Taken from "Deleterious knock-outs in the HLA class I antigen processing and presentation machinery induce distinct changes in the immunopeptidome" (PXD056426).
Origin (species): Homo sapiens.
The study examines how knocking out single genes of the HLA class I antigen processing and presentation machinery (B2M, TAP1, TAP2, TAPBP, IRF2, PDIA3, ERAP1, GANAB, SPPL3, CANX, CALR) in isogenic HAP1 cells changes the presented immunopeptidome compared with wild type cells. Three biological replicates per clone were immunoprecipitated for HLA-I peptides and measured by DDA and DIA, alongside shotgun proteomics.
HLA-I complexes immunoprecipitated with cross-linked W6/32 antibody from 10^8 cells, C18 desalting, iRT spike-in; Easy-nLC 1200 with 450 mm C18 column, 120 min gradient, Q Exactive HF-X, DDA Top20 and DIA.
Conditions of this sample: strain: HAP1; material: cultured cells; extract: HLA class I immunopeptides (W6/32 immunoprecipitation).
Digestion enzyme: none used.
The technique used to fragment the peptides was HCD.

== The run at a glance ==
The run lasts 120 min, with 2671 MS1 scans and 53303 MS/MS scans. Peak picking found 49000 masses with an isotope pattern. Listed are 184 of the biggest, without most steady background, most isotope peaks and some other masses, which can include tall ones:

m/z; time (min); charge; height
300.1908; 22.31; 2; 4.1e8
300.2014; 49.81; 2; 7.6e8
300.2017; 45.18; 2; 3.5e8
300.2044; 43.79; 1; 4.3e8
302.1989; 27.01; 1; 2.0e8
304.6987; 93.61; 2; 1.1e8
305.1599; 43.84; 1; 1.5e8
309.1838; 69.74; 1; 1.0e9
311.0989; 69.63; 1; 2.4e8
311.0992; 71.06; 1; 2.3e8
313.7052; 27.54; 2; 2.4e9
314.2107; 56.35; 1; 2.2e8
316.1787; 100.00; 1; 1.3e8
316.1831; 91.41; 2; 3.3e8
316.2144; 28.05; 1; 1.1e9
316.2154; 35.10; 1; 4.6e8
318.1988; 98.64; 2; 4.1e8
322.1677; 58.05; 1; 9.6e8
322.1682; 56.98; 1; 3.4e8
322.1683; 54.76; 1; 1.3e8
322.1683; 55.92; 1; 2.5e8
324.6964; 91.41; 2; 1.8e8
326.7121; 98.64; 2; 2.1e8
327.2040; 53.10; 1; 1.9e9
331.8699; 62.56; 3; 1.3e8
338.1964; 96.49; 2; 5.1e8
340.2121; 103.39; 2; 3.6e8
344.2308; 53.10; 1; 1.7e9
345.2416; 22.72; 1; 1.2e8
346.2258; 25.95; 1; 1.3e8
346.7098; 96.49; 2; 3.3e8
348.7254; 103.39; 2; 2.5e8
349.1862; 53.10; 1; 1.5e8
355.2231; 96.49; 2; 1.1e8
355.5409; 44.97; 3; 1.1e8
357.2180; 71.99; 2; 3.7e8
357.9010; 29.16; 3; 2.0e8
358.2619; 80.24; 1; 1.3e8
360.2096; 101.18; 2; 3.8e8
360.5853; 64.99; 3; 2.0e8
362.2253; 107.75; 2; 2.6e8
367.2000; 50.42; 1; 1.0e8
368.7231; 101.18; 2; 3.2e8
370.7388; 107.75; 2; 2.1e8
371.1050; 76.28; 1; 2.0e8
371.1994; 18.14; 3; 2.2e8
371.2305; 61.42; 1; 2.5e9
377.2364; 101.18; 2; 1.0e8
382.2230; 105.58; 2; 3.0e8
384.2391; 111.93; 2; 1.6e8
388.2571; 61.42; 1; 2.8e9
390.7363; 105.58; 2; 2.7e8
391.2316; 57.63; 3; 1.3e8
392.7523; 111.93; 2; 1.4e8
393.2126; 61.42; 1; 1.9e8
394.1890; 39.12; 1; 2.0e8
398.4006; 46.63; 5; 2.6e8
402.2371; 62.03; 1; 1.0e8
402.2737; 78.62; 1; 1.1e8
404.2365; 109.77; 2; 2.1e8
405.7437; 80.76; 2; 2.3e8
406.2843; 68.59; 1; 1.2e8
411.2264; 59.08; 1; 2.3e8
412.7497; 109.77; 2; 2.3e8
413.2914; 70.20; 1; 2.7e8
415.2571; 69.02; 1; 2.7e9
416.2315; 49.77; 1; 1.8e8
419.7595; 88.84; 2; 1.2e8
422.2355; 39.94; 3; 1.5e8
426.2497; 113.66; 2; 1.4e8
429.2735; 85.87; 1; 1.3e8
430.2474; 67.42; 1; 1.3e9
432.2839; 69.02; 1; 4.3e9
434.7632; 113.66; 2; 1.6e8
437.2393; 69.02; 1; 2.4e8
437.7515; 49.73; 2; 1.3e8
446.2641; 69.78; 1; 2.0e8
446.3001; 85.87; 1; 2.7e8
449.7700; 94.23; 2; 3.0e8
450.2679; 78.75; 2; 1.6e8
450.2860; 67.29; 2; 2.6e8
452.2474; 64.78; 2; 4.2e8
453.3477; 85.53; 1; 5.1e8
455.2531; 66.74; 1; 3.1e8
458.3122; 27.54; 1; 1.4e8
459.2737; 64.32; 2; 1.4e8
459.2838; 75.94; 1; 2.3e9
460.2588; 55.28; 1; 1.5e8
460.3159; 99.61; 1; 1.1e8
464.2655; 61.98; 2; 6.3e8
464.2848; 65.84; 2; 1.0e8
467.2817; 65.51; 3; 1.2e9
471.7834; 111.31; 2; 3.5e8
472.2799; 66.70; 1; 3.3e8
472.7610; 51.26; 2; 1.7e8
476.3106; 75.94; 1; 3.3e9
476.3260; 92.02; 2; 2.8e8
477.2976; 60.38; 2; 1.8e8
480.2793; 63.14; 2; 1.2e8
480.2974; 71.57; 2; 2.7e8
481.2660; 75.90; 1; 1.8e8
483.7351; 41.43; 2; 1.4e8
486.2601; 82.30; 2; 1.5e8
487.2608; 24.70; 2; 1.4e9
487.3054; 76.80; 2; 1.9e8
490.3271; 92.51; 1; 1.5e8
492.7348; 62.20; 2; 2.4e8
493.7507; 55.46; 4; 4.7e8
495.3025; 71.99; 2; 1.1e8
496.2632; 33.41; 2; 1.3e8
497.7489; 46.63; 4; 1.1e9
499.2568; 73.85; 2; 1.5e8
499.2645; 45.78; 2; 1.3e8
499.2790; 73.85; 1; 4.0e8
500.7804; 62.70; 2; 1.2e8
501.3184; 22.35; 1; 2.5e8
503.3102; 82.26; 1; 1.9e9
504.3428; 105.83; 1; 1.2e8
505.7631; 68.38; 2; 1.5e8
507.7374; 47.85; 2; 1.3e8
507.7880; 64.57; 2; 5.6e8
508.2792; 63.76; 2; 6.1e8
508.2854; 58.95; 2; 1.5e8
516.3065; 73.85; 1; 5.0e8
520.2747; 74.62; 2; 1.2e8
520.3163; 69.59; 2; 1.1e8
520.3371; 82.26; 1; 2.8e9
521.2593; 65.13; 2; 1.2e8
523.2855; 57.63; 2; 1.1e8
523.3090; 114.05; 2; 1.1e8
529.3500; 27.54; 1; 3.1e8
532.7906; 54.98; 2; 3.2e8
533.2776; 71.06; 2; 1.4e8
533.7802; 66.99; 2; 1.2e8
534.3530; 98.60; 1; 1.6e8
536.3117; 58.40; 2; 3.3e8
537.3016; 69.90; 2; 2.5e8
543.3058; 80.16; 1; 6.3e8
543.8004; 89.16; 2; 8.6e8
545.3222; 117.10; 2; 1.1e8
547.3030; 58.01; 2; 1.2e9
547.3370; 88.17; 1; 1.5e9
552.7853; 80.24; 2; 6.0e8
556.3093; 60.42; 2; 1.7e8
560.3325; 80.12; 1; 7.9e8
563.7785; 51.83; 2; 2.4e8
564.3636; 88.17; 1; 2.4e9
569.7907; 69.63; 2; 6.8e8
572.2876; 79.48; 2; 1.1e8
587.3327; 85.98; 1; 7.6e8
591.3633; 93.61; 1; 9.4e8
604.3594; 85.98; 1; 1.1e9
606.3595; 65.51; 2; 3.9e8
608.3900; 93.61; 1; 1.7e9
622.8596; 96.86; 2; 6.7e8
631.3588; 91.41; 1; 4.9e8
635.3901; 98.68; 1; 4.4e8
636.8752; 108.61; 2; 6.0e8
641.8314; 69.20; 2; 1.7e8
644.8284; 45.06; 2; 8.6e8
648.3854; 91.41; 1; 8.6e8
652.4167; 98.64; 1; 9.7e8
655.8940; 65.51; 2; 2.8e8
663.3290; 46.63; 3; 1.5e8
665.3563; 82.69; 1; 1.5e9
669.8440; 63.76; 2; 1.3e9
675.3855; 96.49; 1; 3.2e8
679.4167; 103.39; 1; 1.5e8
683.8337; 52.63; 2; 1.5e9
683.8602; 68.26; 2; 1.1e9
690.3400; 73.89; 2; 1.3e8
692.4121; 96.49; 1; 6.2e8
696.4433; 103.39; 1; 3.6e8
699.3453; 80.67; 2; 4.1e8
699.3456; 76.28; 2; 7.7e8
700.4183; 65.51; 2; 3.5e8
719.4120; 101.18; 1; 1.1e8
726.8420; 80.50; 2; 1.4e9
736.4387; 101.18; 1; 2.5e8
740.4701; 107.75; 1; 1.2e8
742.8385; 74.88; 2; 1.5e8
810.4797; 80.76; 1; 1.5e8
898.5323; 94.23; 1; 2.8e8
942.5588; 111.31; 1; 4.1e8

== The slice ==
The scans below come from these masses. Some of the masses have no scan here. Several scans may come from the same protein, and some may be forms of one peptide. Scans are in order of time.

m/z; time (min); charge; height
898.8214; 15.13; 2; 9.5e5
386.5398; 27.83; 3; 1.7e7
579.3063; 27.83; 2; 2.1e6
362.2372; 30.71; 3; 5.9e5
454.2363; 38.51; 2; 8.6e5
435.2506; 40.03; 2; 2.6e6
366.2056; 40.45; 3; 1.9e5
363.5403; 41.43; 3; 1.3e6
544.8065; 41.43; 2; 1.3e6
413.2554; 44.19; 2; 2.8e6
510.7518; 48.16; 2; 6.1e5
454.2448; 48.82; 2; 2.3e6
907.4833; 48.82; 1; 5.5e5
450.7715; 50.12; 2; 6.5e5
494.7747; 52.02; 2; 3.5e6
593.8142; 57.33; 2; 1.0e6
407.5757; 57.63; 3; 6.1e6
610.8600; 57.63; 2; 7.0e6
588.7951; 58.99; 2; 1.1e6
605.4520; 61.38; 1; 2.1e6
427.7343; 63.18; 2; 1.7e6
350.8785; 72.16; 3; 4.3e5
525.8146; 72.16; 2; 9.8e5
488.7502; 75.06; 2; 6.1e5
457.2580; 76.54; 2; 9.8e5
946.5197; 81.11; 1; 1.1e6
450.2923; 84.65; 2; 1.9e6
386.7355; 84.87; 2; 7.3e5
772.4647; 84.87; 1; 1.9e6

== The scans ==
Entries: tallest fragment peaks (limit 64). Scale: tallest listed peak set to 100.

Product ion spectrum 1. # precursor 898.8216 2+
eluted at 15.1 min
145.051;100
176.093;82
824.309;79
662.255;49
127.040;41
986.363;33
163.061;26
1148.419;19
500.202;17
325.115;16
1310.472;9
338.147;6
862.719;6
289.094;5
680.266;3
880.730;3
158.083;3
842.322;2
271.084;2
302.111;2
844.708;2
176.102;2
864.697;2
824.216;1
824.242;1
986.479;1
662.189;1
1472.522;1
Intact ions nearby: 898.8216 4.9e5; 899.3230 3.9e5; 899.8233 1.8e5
Marked peaks: none made
Possible peptides: no reliable match

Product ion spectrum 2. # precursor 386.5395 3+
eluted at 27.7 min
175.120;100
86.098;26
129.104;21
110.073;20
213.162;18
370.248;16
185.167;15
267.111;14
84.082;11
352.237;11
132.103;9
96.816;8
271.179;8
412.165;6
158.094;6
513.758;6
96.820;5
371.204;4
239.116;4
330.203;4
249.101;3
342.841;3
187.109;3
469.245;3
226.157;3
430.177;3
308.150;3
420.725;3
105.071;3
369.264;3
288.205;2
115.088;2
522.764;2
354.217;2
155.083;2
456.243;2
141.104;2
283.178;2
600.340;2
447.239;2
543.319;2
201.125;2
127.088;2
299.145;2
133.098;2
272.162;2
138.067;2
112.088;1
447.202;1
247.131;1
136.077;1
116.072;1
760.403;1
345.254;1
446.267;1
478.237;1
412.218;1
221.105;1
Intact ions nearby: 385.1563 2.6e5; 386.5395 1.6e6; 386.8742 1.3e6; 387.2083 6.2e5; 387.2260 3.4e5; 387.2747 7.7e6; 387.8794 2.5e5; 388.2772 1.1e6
Marked peaks: 132.103 -> y1 | 247.131 -> y2 | 446.267 -> y4 | 543.319 -> y5 | 272.162 -> y5^2+ | 600.340 -> y6 | 267.111 -> b2 | 430.177 -> b3 | 308.150 -> b5^2+ | 420.725 -> b7^2+ | 456.243 -> b8^2+ | 513.758 -> b9^2+ | 249.101 -> b2-H2O | 412.165 -> b3-H2O | 299.145 -> b5-H2O^2+ | 447.239 -> b8-H2O^2+ | 239.116 -> a2 | 283.178 -> internal KGP | 354.217 -> internal GPKA | 412.218 -> internal PKAD | 478.237 -> internal EYKG | 84.082 -> immonium K-NH3 | 86.098 -> immonium L/I | 110.073 -> immonium H | 136.077 -> immonium Y
Possible peptides: {"HEYKGPKADL": "secure"}

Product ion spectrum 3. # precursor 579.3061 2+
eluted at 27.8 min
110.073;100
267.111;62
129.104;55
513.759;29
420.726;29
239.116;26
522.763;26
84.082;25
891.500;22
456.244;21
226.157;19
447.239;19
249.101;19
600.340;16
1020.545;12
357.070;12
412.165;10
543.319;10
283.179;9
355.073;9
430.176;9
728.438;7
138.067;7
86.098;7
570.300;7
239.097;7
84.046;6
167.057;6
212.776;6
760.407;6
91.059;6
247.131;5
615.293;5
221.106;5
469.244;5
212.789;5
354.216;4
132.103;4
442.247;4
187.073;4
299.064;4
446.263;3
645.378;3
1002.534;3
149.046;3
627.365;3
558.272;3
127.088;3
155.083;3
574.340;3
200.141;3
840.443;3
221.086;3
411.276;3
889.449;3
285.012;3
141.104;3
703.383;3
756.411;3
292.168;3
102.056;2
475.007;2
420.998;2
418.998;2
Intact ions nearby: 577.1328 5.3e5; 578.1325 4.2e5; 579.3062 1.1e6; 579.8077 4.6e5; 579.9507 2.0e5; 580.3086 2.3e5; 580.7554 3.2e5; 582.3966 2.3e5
The same neutral mass as scan 2, at another charge and at about the same time. Shared peaks include that scan's b7^2+, b8^2+, b9^2+, y1, y2, y4, y5 and y6.
Marked peaks: 132.103 -> y1 | 247.131 -> y2 | 446.263 -> y4 | 543.319 -> y5 | 600.340 -> y6 | 728.438 -> y7 | 891.500 -> y8 | 1020.545 -> y9 | 267.111 -> b2 | 430.176 -> b3 | 558.272 -> b4 | 615.293 -> b5 | 840.443 -> b7 | 420.726 -> b7^2+ | 456.244 -> b8^2+ | 513.759 -> b9^2+ | 1002.534 -> y9-H2O | 249.101 -> b2-H2O | 412.165 -> b3-H2O | 447.239 -> b8-H2O^2+ | 239.116 -> a2 | 570.300 -> parent-H2O^2+ | 127.088 -> internal GP-CO | 155.083 -> internal GP | 187.073 -> internal AD | 200.141 -> internal KA | 226.157 -> internal PK | 283.179 -> internal KGP | 292.168 -> internal YK | 354.216 -> internal GPKA | 411.276 -> internal KGPK | 84.046 -> immonium E-H2O | 84.082 -> immonium K-NH3 | 86.098 -> immonium L/I | 102.056 -> immonium E | 110.073 -> immonium H
Possible peptides: {"HEYKGPKADL": "secure"}

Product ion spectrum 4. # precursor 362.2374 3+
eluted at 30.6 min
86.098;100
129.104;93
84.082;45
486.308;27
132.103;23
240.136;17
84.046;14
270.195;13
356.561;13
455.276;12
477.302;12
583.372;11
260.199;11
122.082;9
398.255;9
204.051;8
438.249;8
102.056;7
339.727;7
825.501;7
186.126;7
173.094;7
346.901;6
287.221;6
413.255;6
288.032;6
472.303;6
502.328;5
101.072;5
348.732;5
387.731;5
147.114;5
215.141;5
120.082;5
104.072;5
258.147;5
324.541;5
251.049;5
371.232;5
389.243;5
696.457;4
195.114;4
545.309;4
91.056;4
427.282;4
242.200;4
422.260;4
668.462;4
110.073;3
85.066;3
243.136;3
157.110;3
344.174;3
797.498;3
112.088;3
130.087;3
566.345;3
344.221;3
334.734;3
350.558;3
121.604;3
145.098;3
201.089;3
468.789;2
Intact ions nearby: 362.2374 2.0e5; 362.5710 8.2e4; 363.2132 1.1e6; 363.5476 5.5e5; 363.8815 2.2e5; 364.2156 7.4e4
Marked peaks: 132.103 -> y1 | 260.199 -> y2 | 389.243 -> y3 | 502.328 -> y4 | 270.195 -> b2 | 398.255 -> b3 | 455.276 -> b4 | 583.372 -> b5 | 696.457 -> b6 | 348.732 -> b6^2+ | 825.501 -> b7 | 413.255 -> b7^2+ | 477.302 -> b8^2+ | 371.232 -> y3-H2O | 797.498 -> y7-H2O | 438.249 -> b4-NH3 | 566.345 -> b5-NH3 | 339.727 -> b6-H2O^2+ | 468.789 -> b8-NH3^2+ | 242.200 -> a2 | 427.282 -> a4 | 668.462 -> a6 | 356.561 -> parent-NH3^3+ | 186.126 -> internal GK | 215.141 -> internal IE-CO | 240.136 -> internal EK-H2O | 243.136 -> internal IE | 258.147 -> internal EK | 84.046 -> immonium E-H2O | 84.082 -> immonium K-NH3 | 86.098 -> immonium L/I | 101.072 -> immonium Q | 102.056 -> immonium E | 112.088 -> immonium R-NH3
Possible peptides: {"RLQGKIEKL": "secure"}

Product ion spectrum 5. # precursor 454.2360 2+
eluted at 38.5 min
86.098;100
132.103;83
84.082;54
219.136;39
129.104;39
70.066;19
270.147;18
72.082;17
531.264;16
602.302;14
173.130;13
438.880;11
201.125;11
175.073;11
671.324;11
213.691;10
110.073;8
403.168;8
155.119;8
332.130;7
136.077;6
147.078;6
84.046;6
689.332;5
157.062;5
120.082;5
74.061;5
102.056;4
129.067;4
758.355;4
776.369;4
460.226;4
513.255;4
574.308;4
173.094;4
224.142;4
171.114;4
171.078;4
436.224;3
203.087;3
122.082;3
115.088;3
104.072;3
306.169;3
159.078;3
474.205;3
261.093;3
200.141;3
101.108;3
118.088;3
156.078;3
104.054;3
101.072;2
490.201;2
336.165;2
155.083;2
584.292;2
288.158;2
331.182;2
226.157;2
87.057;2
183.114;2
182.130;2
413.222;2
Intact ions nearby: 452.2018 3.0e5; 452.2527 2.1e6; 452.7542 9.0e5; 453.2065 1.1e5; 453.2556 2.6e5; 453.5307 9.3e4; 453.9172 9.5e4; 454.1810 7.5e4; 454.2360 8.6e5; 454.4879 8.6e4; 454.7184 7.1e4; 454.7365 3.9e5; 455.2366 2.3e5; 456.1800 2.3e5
Marked peaks: 132.103 -> y1 | 219.136 -> y2 | 306.169 -> y3 | 200.141 -> b2 | 331.182 -> b3 | 460.226 -> b4 | 531.264 -> b5 | 602.302 -> b6 | 689.332 -> b7 | 776.369 -> b8 | 201.125 -> y2-H2O | 288.158 -> y3-H2O | 182.130 -> b2-H2O | 183.114 -> b2-NH3 | 513.255 -> b5-H2O | 584.292 -> b6-H2O | 671.324 -> b7-H2O | 336.165 -> b7-H2O^2+ | 758.355 -> b8-H2O | 101.108 -> a1 | 574.308 -> a6 | 147.078 -> internal SS-CO | 157.062 -> internal SS-H2O | 159.078 -> internal AS | 175.073 -> internal SS | 203.087 -> internal AM | 261.093 -> internal ME | 332.130 -> internal AME | 403.168 -> internal AMEA | 84.046 -> immonium E-H2O | 84.082 -> immonium K-NH3 | 86.098 -> immonium L/I | 102.056 -> immonium E | 104.054 -> immonium M
Possible peptides: {"KAMEAASSL": "secure"}

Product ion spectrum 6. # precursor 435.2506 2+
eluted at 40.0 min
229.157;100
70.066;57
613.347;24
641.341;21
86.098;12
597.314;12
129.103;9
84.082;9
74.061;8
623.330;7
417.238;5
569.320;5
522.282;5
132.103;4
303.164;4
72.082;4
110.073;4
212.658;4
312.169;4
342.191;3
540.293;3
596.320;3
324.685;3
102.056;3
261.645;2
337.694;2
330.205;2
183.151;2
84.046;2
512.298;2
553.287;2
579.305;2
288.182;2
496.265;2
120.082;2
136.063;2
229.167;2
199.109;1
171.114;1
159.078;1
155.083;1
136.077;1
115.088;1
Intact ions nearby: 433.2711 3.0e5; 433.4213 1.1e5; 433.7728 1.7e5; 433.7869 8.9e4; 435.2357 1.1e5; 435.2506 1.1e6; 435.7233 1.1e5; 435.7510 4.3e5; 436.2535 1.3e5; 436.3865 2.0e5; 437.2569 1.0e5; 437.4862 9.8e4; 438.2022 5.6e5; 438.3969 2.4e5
Marked peaks: 132.103 -> y1 | 229.157 -> y2 | 330.205 -> y3 | 342.191 -> b4 | 540.293 -> b6 | 641.341 -> b7 | 522.282 -> b6-H2O | 261.645 -> b6-H2O^2+ | 623.330 -> b7-H2O | 312.169 -> b7-H2O^2+ | 512.298 -> a6 | 613.347 -> a7 | 155.083 -> internal GP | 171.114 -> internal PT-CO | 199.109 -> internal PT | 70.066 -> immonium P | 74.061 -> immonium T | 86.098 -> immonium L/I
Possible peptides: {"RAGGPTTPL": "secure"}

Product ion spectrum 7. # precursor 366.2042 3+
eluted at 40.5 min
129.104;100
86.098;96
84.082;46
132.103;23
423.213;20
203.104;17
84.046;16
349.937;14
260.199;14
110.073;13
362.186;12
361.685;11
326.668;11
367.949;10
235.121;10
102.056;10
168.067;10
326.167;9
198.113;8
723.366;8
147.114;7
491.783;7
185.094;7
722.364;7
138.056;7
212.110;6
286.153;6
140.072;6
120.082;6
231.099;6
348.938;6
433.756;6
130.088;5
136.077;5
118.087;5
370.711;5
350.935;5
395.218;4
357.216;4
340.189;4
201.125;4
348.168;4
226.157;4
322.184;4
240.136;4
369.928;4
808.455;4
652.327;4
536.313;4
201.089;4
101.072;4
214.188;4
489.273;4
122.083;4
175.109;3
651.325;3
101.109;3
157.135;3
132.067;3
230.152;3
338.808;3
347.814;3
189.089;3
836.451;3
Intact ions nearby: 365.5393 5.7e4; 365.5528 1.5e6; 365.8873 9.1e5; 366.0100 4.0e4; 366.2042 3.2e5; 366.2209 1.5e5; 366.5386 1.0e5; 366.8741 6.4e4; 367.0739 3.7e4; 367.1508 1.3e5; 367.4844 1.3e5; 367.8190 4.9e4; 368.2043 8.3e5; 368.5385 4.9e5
Marked peaks: 132.103 -> y1 | 260.199 -> y2 | 536.313 -> y4 | 433.756 -> y7^2+ | 231.099 -> b2 | 489.273 -> y8-H2O^2+ | 203.104 -> a2 | 84.046 -> immonium E-H2O | 84.082 -> immonium K-NH3 | 86.098 -> immonium L/I | 101.109 -> immonium K | 102.056 -> immonium E | 120.082 -> immonium F
Possible peptides: {"TETTKFEKL": "secure"}

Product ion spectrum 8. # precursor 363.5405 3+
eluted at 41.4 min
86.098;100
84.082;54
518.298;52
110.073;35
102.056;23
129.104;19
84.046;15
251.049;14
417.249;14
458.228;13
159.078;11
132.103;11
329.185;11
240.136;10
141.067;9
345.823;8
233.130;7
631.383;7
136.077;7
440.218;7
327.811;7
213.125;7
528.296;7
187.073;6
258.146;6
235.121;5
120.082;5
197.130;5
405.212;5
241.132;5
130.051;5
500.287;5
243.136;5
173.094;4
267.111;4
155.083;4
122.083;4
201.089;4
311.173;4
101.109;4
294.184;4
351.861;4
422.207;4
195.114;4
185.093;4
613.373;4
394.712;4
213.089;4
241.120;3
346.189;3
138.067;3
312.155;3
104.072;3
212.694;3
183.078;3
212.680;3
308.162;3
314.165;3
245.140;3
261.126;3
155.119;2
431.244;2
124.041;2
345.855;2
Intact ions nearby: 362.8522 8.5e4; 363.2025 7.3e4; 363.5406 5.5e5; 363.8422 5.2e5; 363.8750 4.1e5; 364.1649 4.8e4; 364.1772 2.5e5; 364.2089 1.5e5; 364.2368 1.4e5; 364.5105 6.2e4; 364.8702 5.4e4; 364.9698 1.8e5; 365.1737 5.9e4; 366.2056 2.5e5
Marked peaks: 132.103 -> y1 | 417.249 -> y3 | 518.298 -> y4 | 631.383 -> y5 | 258.146 -> b2 | 329.185 -> b3 | 458.228 -> b4 | 243.136 -> y2-H2O | 500.287 -> y4-H2O | 613.373 -> y5-H2O | 240.136 -> b2-H2O | 241.120 -> b2-NH3 | 311.173 -> b3-H2O | 312.155 -> b3-NH3 | 440.218 -> b4-H2O | 101.109 -> a1 | 173.094 -> internal EA-CO | 183.078 -> internal EA-H2O | 201.089 -> internal EA | 84.046 -> immonium E-H2O | 84.082 -> immonium K-NH3 | 86.098 -> immonium L/I | 102.056 -> immonium E
Possible peptides: {"KEAELTREL": "secure"}

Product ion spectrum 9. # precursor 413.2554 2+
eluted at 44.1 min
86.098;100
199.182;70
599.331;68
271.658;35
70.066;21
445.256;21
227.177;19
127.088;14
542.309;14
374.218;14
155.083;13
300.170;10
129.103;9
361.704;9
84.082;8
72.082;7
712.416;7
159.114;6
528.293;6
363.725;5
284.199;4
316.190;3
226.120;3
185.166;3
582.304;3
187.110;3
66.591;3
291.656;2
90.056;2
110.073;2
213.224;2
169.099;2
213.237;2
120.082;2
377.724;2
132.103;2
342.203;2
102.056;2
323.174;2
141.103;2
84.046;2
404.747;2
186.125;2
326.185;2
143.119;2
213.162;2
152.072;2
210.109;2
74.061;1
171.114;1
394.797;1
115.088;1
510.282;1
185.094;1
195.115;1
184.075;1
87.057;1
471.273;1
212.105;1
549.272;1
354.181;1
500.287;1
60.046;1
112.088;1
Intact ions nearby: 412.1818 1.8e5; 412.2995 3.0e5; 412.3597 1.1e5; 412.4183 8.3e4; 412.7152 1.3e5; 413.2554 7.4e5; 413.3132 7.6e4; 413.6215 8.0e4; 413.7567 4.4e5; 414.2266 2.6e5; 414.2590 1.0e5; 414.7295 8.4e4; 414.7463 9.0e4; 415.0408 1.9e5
Marked peaks: 90.056 -> y1 | 374.218 -> y4 | 445.256 -> y5 | 542.309 -> y6 | 271.658 -> y6^2+ | 599.331 -> y7 | 300.170 -> y7^2+ | 712.416 -> y8 | 227.177 -> b2 | 284.199 -> b3 | 582.304 -> y7-NH3 | 291.656 -> y7-NH3^2+ | 199.182 -> a2 | 127.088 -> internal GP-CO | 141.103 -> internal PA-CO | 143.119 -> internal LG-CO | 155.083 -> internal GP | 169.099 -> internal PA | 171.114 -> internal LG | 226.120 -> internal GPA | 70.066 -> immonium P | 86.098 -> immonium L/I | 112.088 -> immonium R-NH3
Possible peptides: {"LLGPAGARA": "probable"}

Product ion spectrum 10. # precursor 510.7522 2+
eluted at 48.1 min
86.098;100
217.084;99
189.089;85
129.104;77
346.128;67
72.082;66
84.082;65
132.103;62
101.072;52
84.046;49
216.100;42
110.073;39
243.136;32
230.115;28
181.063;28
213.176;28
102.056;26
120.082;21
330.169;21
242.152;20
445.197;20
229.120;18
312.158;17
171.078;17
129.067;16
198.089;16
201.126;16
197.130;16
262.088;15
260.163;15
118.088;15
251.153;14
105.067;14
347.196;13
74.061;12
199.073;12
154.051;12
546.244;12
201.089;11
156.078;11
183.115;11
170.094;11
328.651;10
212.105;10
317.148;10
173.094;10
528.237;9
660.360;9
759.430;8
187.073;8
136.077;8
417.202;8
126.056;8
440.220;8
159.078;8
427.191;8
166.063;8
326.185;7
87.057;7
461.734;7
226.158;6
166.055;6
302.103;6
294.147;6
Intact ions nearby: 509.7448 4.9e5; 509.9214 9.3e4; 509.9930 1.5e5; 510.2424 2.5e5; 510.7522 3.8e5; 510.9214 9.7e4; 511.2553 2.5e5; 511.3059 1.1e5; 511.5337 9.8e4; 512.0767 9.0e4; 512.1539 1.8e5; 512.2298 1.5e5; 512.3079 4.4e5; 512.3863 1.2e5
Marked peaks: 132.103 -> y1 | 260.163 -> y2 | 347.196 -> y3 | 217.084 -> b2 | 346.128 -> b3 | 445.197 -> b4 | 546.244 -> b5 | 242.152 -> y2-H2O | 243.136 -> y2-NH3 | 330.169 -> y3-NH3 | 199.073 -> b2-H2O | 528.237 -> b5-H2O | 189.089 -> a2 | 417.202 -> a4 | 183.115 -> internal VT-H2O | 198.089 -> internal QS-H2O | 201.126 -> internal VT | 212.105 -> internal TQ-H2O | 216.100 -> internal QS | 229.120 -> internal EV | 230.115 -> internal TQ | 317.148 -> internal TQS | 72.082 -> immonium V | 74.061 -> immonium T | 84.046 -> immonium E-H2O | 86.098 -> immonium L/I | 101.072 -> immonium Q | 102.056 -> immonium E
Possible peptides: {"SEEVTQSQL": "secure"}

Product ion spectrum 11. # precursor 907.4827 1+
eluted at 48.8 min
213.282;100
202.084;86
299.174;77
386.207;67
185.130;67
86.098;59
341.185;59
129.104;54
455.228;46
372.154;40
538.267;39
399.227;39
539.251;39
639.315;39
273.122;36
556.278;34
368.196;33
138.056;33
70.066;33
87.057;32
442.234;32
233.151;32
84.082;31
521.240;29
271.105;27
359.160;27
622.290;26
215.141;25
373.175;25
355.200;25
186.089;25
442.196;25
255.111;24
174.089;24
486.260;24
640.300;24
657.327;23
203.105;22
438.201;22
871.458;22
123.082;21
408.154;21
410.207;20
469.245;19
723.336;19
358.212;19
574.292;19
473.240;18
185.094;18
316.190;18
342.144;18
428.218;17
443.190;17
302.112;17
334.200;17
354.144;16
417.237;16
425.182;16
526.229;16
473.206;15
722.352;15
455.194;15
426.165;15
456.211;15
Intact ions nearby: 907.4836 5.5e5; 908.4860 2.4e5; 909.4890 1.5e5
Marked peaks: 233.151 -> y2 | 334.200 -> y3 | 185.130 -> b2 | 299.174 -> b3 | 386.207 -> b4 | 473.240 -> b5 | 574.292 -> b6 | 215.141 -> y2-H2O | 316.190 -> y3-H2O | 417.237 -> y4-H2O | 368.196 -> b4-H2O | 455.228 -> b5-H2O | 456.211 -> b5-NH3 | 556.278 -> b6-H2O | 657.327 -> b7-H2O | 358.212 -> a4 | 255.111 -> internal ANS-H2O | 273.122 -> internal ANS | 86.098 -> immonium L/I | 87.057 -> immonium N
Possible peptides: {"LANSSTTTL": "secure"}

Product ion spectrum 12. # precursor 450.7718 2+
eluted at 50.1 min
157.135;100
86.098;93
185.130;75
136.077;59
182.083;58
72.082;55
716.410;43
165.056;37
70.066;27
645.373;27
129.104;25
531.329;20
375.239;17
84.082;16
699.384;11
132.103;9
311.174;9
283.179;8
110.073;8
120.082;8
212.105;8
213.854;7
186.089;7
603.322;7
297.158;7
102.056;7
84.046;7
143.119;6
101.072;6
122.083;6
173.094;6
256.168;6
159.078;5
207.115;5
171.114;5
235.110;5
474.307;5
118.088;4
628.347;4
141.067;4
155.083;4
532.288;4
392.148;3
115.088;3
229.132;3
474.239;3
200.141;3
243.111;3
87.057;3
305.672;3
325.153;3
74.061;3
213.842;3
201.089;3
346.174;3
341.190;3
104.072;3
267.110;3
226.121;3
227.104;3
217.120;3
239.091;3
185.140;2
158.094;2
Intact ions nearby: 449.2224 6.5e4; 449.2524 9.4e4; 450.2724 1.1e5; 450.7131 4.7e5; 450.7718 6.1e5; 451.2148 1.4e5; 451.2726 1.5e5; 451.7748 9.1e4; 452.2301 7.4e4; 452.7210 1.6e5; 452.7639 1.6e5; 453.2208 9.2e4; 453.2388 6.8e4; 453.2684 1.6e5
Marked peaks: 132.103 -> y1 | 375.239 -> y3 | 474.307 -> y4 | 531.329 -> y5 | 645.373 -> y6 | 716.410 -> y7 | 185.130 -> b2 | 256.168 -> b3 | 628.347 -> y6-NH3 | 699.384 -> y7-NH3 | 157.135 -> a2 | 158.094 -> internal AN-CO | 186.089 -> internal AN | 243.111 -> internal ANG | 72.082 -> immonium V | 86.098 -> immonium L/I | 87.057 -> immonium N
Possible peptides: {"ALANGVSRI": "secure"}

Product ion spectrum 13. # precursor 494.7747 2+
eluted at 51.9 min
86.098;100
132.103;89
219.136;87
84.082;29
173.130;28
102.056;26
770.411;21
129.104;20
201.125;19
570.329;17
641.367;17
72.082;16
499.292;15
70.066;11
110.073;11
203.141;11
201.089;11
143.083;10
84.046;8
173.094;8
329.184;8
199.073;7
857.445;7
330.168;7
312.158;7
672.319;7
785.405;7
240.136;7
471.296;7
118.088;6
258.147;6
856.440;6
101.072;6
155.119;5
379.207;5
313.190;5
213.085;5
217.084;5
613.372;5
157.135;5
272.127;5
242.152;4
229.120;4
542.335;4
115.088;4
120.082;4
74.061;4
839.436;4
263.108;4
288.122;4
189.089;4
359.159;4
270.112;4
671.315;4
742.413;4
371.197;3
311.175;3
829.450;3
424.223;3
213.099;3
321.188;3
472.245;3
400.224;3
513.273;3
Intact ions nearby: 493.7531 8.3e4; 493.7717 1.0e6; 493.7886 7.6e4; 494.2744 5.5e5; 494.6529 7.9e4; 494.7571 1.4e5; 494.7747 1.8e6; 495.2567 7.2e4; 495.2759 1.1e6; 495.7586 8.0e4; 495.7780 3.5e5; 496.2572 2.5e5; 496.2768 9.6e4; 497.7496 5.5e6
Marked peaks: 132.103 -> y1 | 219.136 -> y2 | 258.147 -> b2 | 329.184 -> b3 | 499.292 -> b5 | 570.329 -> b6 | 641.367 -> b7 | 321.188 -> b7^2+ | 770.411 -> b8 | 857.445 -> b9 | 201.125 -> y2-H2O | 330.168 -> y3-H2O | 472.245 -> y5-H2O | 240.136 -> b2-H2O | 311.175 -> b3-H2O | 312.158 -> b3-NH3 | 839.436 -> b9-H2O | 471.296 -> a5 | 542.335 -> a6 | 613.372 -> a7 | 742.413 -> a8 | 829.450 -> a9 | 115.088 -> internal AA-CO | 143.083 -> internal AA | 173.094 -> internal EA-CO | 189.089 -> internal ES-CO | 199.073 -> internal ES-H2O | 201.089 -> internal EA | 217.084 -> internal ES | 242.152 -> internal AGI | 270.112 -> internal AES-H2O | 272.127 -> internal AAE | 288.122 -> internal AES | 313.190 -> internal AGIA | 359.159 -> internal AAES | 371.197 -> internal EAGI | 84.046 -> immonium E-H2O | 84.082 -> immonium K-NH3 | 86.098 -> immonium L/I | 102.056 -> immonium E
Possible peptides: {"KEAGIAAESL": "secure"}

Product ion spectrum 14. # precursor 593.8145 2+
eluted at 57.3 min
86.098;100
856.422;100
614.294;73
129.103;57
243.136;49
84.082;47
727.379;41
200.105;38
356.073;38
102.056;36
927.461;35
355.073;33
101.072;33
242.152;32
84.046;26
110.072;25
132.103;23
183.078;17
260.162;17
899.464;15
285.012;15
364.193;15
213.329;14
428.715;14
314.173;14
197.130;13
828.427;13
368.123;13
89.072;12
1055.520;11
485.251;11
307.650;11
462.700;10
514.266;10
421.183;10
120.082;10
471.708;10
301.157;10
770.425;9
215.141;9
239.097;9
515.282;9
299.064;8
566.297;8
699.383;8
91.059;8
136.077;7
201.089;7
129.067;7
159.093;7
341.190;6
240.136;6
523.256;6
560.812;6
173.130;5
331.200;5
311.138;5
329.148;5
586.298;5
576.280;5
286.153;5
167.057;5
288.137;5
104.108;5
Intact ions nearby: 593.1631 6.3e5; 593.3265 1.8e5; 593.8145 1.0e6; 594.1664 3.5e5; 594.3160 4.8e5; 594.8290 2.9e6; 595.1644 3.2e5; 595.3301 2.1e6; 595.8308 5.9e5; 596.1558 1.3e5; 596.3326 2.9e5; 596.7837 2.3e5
Marked peaks: 132.103 -> y1 | 260.162 -> y2 | 331.200 -> y3 | 286.153 -> b2 | 485.251 -> b4 | 614.294 -> b5 | 307.650 -> b5^2+ | 727.379 -> b6 | 364.193 -> b6^2+ | 856.422 -> b7 | 428.715 -> b7^2+ | 927.461 -> b8 | 1055.520 -> b9 | 242.152 -> y2-H2O | 243.136 -> y2-NH3 | 314.173 -> y3-NH3 | 586.298 -> a5 | 699.383 -> a6 | 828.427 -> a7 | 899.464 -> a8 | 183.078 -> internal EA-H2O | 200.105 -> internal AQ | 201.089 -> internal EA | 311.138 -> internal EAQ-H2O | 329.148 -> internal EAQ | 84.046 -> immonium E-H2O | 86.098 -> immonium L/I | 101.072 -> immonium Q | 102.056 -> immonium E
Possible peptides: {"REAQELEAQL": "secure"}

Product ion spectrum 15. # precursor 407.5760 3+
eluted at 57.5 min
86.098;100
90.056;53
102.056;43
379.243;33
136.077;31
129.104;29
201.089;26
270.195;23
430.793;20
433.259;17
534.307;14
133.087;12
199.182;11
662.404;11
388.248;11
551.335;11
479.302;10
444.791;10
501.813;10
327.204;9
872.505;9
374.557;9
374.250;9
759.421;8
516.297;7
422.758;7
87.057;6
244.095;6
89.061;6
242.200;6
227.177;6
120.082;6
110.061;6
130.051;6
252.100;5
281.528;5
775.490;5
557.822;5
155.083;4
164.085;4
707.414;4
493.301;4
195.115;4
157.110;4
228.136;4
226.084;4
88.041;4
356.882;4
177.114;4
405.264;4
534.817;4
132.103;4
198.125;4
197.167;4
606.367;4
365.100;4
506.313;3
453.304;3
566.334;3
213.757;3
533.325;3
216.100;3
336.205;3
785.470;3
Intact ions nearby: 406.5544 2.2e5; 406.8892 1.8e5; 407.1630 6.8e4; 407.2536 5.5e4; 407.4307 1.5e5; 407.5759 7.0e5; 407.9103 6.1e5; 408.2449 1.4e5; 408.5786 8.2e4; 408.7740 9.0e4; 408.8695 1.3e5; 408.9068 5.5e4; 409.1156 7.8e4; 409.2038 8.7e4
Marked peaks: 90.056 -> y1 | 270.195 -> b2 | 433.259 -> b3 | 534.307 -> b4 | 662.404 -> b5 | 775.490 -> b6 | 388.248 -> b6^2+ | 444.791 -> b7^2+ | 501.813 -> b8^2+ | 566.334 -> b9^2+ | 201.089 -> y2-H2O | 516.297 -> b4-H2O | 379.243 -> b6-H2O^2+ | 493.301 -> b8-NH3^2+ | 557.822 -> b9-NH3^2+ | 242.200 -> a2 | 405.264 -> a3 | 506.313 -> a4 | 199.182 -> internal LL-CO | 216.100 -> internal NE-CO | 226.084 -> internal NE-H2O | 227.177 -> internal LL | 228.136 -> internal LN | 244.095 -> internal NE | 86.098 -> immonium L/I | 87.057 -> immonium N | 102.056 -> immonium E | 136.077 -> immonium Y
Possible peptides: {"RLYTKLLNEA": "secure"}

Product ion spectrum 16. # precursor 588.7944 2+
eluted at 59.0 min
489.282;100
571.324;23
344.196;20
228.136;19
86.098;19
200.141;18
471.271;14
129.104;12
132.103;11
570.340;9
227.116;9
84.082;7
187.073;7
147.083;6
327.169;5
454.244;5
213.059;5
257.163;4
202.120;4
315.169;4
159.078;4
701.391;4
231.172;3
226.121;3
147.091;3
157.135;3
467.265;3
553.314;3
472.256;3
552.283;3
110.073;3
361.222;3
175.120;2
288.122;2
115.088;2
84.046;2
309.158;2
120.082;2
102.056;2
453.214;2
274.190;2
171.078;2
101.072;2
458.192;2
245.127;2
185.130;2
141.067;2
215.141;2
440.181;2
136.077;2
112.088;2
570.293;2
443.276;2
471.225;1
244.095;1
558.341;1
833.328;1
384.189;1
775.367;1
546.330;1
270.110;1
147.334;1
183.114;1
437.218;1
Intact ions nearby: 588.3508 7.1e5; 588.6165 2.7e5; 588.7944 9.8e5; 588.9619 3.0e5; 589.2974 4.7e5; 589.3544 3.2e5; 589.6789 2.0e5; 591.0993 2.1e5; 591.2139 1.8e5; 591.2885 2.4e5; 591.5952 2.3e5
Marked peaks: none made
Possible peptides: unassigned

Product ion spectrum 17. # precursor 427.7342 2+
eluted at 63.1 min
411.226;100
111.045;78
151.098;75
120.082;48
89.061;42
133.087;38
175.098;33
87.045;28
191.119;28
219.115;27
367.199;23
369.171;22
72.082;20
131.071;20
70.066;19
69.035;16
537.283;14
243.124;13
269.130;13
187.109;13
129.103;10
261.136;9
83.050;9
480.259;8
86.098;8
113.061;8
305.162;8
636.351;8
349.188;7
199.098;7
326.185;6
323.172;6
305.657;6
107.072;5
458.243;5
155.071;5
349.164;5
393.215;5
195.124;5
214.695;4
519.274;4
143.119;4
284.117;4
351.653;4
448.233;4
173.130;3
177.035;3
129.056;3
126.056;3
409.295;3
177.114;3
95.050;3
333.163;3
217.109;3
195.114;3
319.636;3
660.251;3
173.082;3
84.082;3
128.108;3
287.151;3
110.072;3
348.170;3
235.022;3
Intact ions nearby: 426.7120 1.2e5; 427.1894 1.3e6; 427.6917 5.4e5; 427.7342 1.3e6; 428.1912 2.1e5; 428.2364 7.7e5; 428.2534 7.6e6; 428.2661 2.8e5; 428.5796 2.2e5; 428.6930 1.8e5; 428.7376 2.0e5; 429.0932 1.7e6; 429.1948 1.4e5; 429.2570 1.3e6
Marked peaks: 326.185 -> y3 | 480.259 -> y5 | 537.283 -> y6 | 636.351 -> y7 | 219.115 -> b2 | 191.119 -> a2 | 349.164 -> internal GPGH | 70.066 -> immonium P | 72.082 -> immonium V | 86.098 -> immonium L/I | 110.072 -> immonium H | 120.082 -> immonium F
Possible peptides: {"FAVGPGHGI": "secure"}

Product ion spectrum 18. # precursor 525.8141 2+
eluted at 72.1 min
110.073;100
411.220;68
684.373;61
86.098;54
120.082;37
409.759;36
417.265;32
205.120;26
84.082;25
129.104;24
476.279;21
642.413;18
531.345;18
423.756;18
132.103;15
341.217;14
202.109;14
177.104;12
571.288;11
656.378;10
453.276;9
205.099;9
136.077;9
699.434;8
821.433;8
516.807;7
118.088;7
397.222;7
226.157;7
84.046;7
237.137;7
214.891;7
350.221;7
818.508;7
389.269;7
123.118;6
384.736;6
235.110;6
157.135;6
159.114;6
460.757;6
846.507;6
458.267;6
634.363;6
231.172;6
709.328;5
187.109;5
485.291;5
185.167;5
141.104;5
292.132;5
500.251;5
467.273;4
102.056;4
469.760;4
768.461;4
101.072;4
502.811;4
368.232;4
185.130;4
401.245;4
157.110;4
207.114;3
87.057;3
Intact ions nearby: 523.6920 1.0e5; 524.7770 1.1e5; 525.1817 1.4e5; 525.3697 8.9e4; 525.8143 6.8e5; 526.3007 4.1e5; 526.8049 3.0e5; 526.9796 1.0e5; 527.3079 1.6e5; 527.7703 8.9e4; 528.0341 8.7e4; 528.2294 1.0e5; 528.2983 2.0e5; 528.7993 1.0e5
Marked peaks: 118.088 -> y1 | 205.120 -> y2 | 634.363 -> y6 | 417.265 -> b3 | 642.413 -> b5 | 699.434 -> b6 | 350.221 -> b6^2+ | 846.507 -> b7 | 423.756 -> b7^2+ | 467.273 -> b8^2+ | 187.109 -> y2-H2O | 341.217 -> b6-H2O^2+ | 458.267 -> b8-H2O^2+ | 389.269 -> a3 | 818.508 -> a7 | 516.807 -> parent-H2O^2+ | 292.132 -> internal GFS | 84.082 -> immonium K-NH3 | 86.098 -> immonium L/I | 120.082 -> immonium F
Possible peptides: {"RLFPKGFSV": "secure"}

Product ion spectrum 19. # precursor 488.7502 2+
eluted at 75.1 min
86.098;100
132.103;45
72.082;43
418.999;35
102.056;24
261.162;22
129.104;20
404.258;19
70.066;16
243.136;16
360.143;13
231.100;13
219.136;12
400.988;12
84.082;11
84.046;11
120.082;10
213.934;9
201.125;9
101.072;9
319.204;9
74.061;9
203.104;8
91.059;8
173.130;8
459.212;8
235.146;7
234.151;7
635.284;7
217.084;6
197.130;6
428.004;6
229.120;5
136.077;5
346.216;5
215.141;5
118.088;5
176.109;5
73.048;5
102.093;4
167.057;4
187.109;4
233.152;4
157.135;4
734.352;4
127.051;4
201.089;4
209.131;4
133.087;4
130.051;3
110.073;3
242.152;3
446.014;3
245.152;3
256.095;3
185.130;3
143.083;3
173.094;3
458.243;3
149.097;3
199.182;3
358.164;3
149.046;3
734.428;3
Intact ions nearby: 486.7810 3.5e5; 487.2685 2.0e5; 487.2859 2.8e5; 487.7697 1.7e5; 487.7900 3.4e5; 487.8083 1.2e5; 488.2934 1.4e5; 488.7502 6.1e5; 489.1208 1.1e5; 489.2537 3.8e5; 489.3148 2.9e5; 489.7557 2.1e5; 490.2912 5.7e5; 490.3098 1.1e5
Marked peaks: 132.103 -> y1 | 231.100 -> b2 | 360.143 -> b3 | 459.212 -> b4 | 243.136 -> y2-H2O | 74.061 -> a1 | 203.104 -> a2 | 358.164 -> internal EEV | 72.082 -> immonium V | 84.046 -> immonium E-H2O | 86.098 -> immonium L/I | 102.056 -> immonium E
Possible peptides: {"TEEVIGSEL": "secure"}

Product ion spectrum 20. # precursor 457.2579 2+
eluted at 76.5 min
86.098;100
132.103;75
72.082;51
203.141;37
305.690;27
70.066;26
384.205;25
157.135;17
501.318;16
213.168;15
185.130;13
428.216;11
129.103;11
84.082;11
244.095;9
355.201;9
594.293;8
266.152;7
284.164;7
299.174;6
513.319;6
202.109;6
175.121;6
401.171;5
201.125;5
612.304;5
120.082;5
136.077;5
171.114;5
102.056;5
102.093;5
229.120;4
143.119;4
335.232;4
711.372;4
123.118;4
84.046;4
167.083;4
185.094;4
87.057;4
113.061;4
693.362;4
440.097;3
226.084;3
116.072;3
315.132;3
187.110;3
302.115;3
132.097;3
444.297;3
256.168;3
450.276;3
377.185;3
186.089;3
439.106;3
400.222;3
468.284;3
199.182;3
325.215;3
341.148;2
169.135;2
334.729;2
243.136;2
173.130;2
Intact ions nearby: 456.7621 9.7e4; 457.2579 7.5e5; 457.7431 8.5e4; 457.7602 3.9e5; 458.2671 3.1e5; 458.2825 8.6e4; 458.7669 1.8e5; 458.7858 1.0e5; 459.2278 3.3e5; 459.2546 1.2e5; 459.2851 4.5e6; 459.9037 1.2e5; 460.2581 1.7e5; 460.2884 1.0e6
Marked peaks: 132.103 -> y1 | 203.141 -> y2 | 185.130 -> b2 | 299.174 -> b3 | 428.216 -> b4 | 612.304 -> b6 | 711.372 -> b7 | 468.284 -> y5-H2O | 594.293 -> b6-H2O | 693.362 -> b7-H2O | 157.135 -> a2 | 400.222 -> a4 | 143.119 -> internal VA-CO | 167.083 -> internal PS-H2O | 171.114 -> internal VA | 185.094 -> internal PS | 186.089 -> internal AN | 187.110 -> internal SV | 226.084 -> internal NE-H2O | 244.095 -> internal NE | 266.152 -> internal PSV-H2O | 284.164 -> internal PSV | 315.132 -> internal ANE | 341.148 -> internal NEP | 355.201 -> internal PSVA | 70.066 -> immonium P | 72.082 -> immonium V | 84.046 -> immonium E-H2O | 86.098 -> immonium L/I | 87.057 -> immonium N | 102.056 -> immonium E
Possible peptides: {"LANEPSVAL": "secure"}

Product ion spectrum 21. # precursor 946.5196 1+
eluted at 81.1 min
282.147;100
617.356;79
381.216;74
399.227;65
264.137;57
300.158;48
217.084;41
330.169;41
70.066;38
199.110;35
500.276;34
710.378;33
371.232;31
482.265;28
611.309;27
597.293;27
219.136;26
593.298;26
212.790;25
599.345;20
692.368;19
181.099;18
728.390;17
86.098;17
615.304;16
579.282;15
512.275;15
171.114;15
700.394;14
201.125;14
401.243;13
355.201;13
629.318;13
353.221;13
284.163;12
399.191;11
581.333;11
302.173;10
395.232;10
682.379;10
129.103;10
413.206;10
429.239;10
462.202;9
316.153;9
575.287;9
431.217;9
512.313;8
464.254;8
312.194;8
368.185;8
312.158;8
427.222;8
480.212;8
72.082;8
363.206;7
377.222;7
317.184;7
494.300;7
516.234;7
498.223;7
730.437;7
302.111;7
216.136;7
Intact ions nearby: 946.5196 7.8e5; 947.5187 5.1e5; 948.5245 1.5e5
Marked peaks: 219.136 -> y2 | 617.356 -> y6 | 730.437 -> y7 | 217.084 -> b2 | 330.169 -> b3 | 427.222 -> b4 | 629.318 -> b6 | 728.390 -> b7 | 201.125 -> y2-H2O | 401.243 -> y4-H2O | 599.345 -> y6-H2O | 611.309 -> b6-H2O | 710.378 -> b7-H2O | 302.173 -> a3 | 399.227 -> a4 | 700.394 -> a7 | 282.147 -> internal PTT-H2O | 300.158 -> internal PTT | 312.194 -> internal LPT | 500.276 -> internal PTTVT | 70.066 -> immonium P | 72.082 -> immonium V | 86.098 -> immonium L/I
Possible peptides: {"SELPTTVTV": "secure"}

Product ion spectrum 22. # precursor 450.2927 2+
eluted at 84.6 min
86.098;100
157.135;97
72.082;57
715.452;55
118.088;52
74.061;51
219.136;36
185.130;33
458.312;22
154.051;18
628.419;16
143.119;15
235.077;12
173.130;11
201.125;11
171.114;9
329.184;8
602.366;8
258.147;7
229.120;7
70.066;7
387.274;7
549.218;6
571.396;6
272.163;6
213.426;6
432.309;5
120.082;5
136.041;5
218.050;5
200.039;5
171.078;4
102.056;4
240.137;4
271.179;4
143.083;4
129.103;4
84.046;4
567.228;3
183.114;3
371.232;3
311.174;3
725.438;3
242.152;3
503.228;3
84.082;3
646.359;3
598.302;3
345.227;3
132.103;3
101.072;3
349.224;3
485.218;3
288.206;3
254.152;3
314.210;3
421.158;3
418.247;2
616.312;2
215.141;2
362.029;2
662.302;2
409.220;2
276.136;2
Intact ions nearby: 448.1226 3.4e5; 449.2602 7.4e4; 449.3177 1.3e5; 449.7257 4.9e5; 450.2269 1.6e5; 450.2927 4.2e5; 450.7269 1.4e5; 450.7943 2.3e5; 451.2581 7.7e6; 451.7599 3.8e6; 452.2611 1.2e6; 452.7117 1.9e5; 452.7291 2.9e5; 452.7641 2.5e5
Marked peaks: 132.103 -> y1 | 288.206 -> y2 | 387.274 -> y3 | 458.312 -> y4 | 571.396 -> y5 | 628.419 -> y6 | 715.452 -> y7 | 185.130 -> b2 | 272.163 -> b3 | 329.184 -> b4 | 271.179 -> y2-NH3 | 349.224 -> y7-H2O^2+ | 254.152 -> b3-H2O | 311.174 -> b4-H2O | 157.135 -> a2 | 143.119 -> internal GL-CO | 171.114 -> internal GL | 173.130 -> internal LS-CO | 183.114 -> internal LS-H2O | 201.125 -> internal LS | 240.137 -> internal LSG-H2O | 242.152 -> internal GLA | 258.147 -> internal LSG | 371.232 -> internal LSGL | 72.082 -> immonium V | 86.098 -> immonium L/I
Possible peptides: {"ALSGLAVRL": "secure"}

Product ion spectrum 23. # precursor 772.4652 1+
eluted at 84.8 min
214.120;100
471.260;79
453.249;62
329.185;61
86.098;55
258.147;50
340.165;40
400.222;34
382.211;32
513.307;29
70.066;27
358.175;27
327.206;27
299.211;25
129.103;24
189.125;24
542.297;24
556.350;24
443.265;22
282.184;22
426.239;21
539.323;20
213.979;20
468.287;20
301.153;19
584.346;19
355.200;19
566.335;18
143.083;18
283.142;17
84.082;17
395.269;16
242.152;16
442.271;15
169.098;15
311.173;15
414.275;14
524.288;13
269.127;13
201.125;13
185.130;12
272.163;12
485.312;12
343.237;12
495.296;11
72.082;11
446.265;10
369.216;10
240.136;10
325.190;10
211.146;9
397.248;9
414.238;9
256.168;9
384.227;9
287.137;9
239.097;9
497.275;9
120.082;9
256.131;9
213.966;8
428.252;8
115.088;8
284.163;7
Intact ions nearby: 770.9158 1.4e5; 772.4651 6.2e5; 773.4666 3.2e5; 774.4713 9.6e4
Marked peaks: 189.125 -> y2 | 446.265 -> y5 | 143.083 -> b2 | 214.120 -> b3 | 327.206 -> b4 | 414.238 -> b5 | 471.260 -> b6 | 584.346 -> b7 | 428.252 -> y5-H2O | 453.249 -> b6-H2O | 566.335 -> b7-H2O | 115.088 -> a2 | 299.211 -> a4 | 443.265 -> a6 | 556.350 -> a7 | 240.136 -> internal LSG-H2O | 242.152 -> internal GLA | 256.168 -> internal AAL | 258.147 -> internal LSG | 272.163 -> internal ALS | 329.185 -> internal ALSG | 72.082 -> immonium V | 86.098 -> immonium L/I
Possible peptides: {"AAALSGLAV": "probable", "GVGLGSLAV": "outside chance"}
Different peptides fit this precursor.

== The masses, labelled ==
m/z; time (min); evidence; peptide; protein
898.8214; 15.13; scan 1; unknown; -
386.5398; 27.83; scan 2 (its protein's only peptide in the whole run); HEYKGPKADL; SEC62 (rests on one peptide)
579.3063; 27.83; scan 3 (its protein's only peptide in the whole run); HEYKGPKADL; SEC62 (rests on one peptide)
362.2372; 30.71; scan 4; RLQGKIEKL; NIN
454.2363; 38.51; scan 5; KAMEAASSL; NSD2
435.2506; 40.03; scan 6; RAGGPTTPL; LMNB1
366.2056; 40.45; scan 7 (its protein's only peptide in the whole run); TETTKFEKL; CC2D1A (rests on one peptide)
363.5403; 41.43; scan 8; KEAELTREL; MYO10
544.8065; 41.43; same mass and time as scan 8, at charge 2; KEAELTREL; MYO10
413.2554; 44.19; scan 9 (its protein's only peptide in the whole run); LLGPAGARA; PCSK9 (rests on one peptide)
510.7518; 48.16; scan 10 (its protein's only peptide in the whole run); SEEVTQSQL; TGS1 (rests on one peptide)
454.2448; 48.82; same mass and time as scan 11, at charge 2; LANSSTTTL; PRRC2B
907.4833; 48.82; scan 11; LANSSTTTL; PRRC2B
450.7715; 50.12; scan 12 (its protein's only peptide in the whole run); ALANGVSRI; RTCA (rests on one peptide)
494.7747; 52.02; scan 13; KEAGIAAESL; NSD2
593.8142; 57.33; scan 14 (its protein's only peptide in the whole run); REAQELEAQL; PLEKHM2 (rests on one peptide)
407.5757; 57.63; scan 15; RLYTKLLNEA; MYO10
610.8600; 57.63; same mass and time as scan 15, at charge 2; RLYTKLLNEA; MYO10
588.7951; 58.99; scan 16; unknown; -
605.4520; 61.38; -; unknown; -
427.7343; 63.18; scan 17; FAVGPGHGI; NEU3
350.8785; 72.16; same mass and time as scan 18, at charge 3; RLFPKGFSV; LRRC42
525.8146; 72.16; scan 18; RLFPKGFSV; LRRC42
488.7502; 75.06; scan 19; TEEVIGSEL; NEU3
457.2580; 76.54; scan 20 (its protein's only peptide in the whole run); LANEPSVAL; BORCS8 (rests on one peptide)
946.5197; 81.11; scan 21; SELPTTVTV; NRF1
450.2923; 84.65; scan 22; ALSGLAVRL; SMIM10 (or a close relative)
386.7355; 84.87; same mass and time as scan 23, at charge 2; AAALSGLAV; SMIM10 (or a close relative)
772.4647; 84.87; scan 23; AAALSGLAV; SMIM10 (or a close relative)

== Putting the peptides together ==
- Scans 5 and 13: 2 peptides of Histone-lysine N-methyltransferase NSD2 (NSD2, O96028). These scans cover residues 361-370 and 573-581 of its 1365 residues.
- Scans 8 and 15: 2 peptides of Unconventional myosin-X (MYO10, Q9HD67). These scans cover residues 870-878 and 1476-1485 of its 2058 residues.
- Scans 17 and 19: 2 peptides of Sialidase-3 (NEU3, Q9UQ49). These scans cover residues 145-153 and 159-167 of its 428 residues.
- Scans 22 and 23: 2 peptides of Small integral membrane protein 10 (SMIM10, Q96HG1). These scans cover residues 19-29 of its 83 residues. Each could also come from a close relative.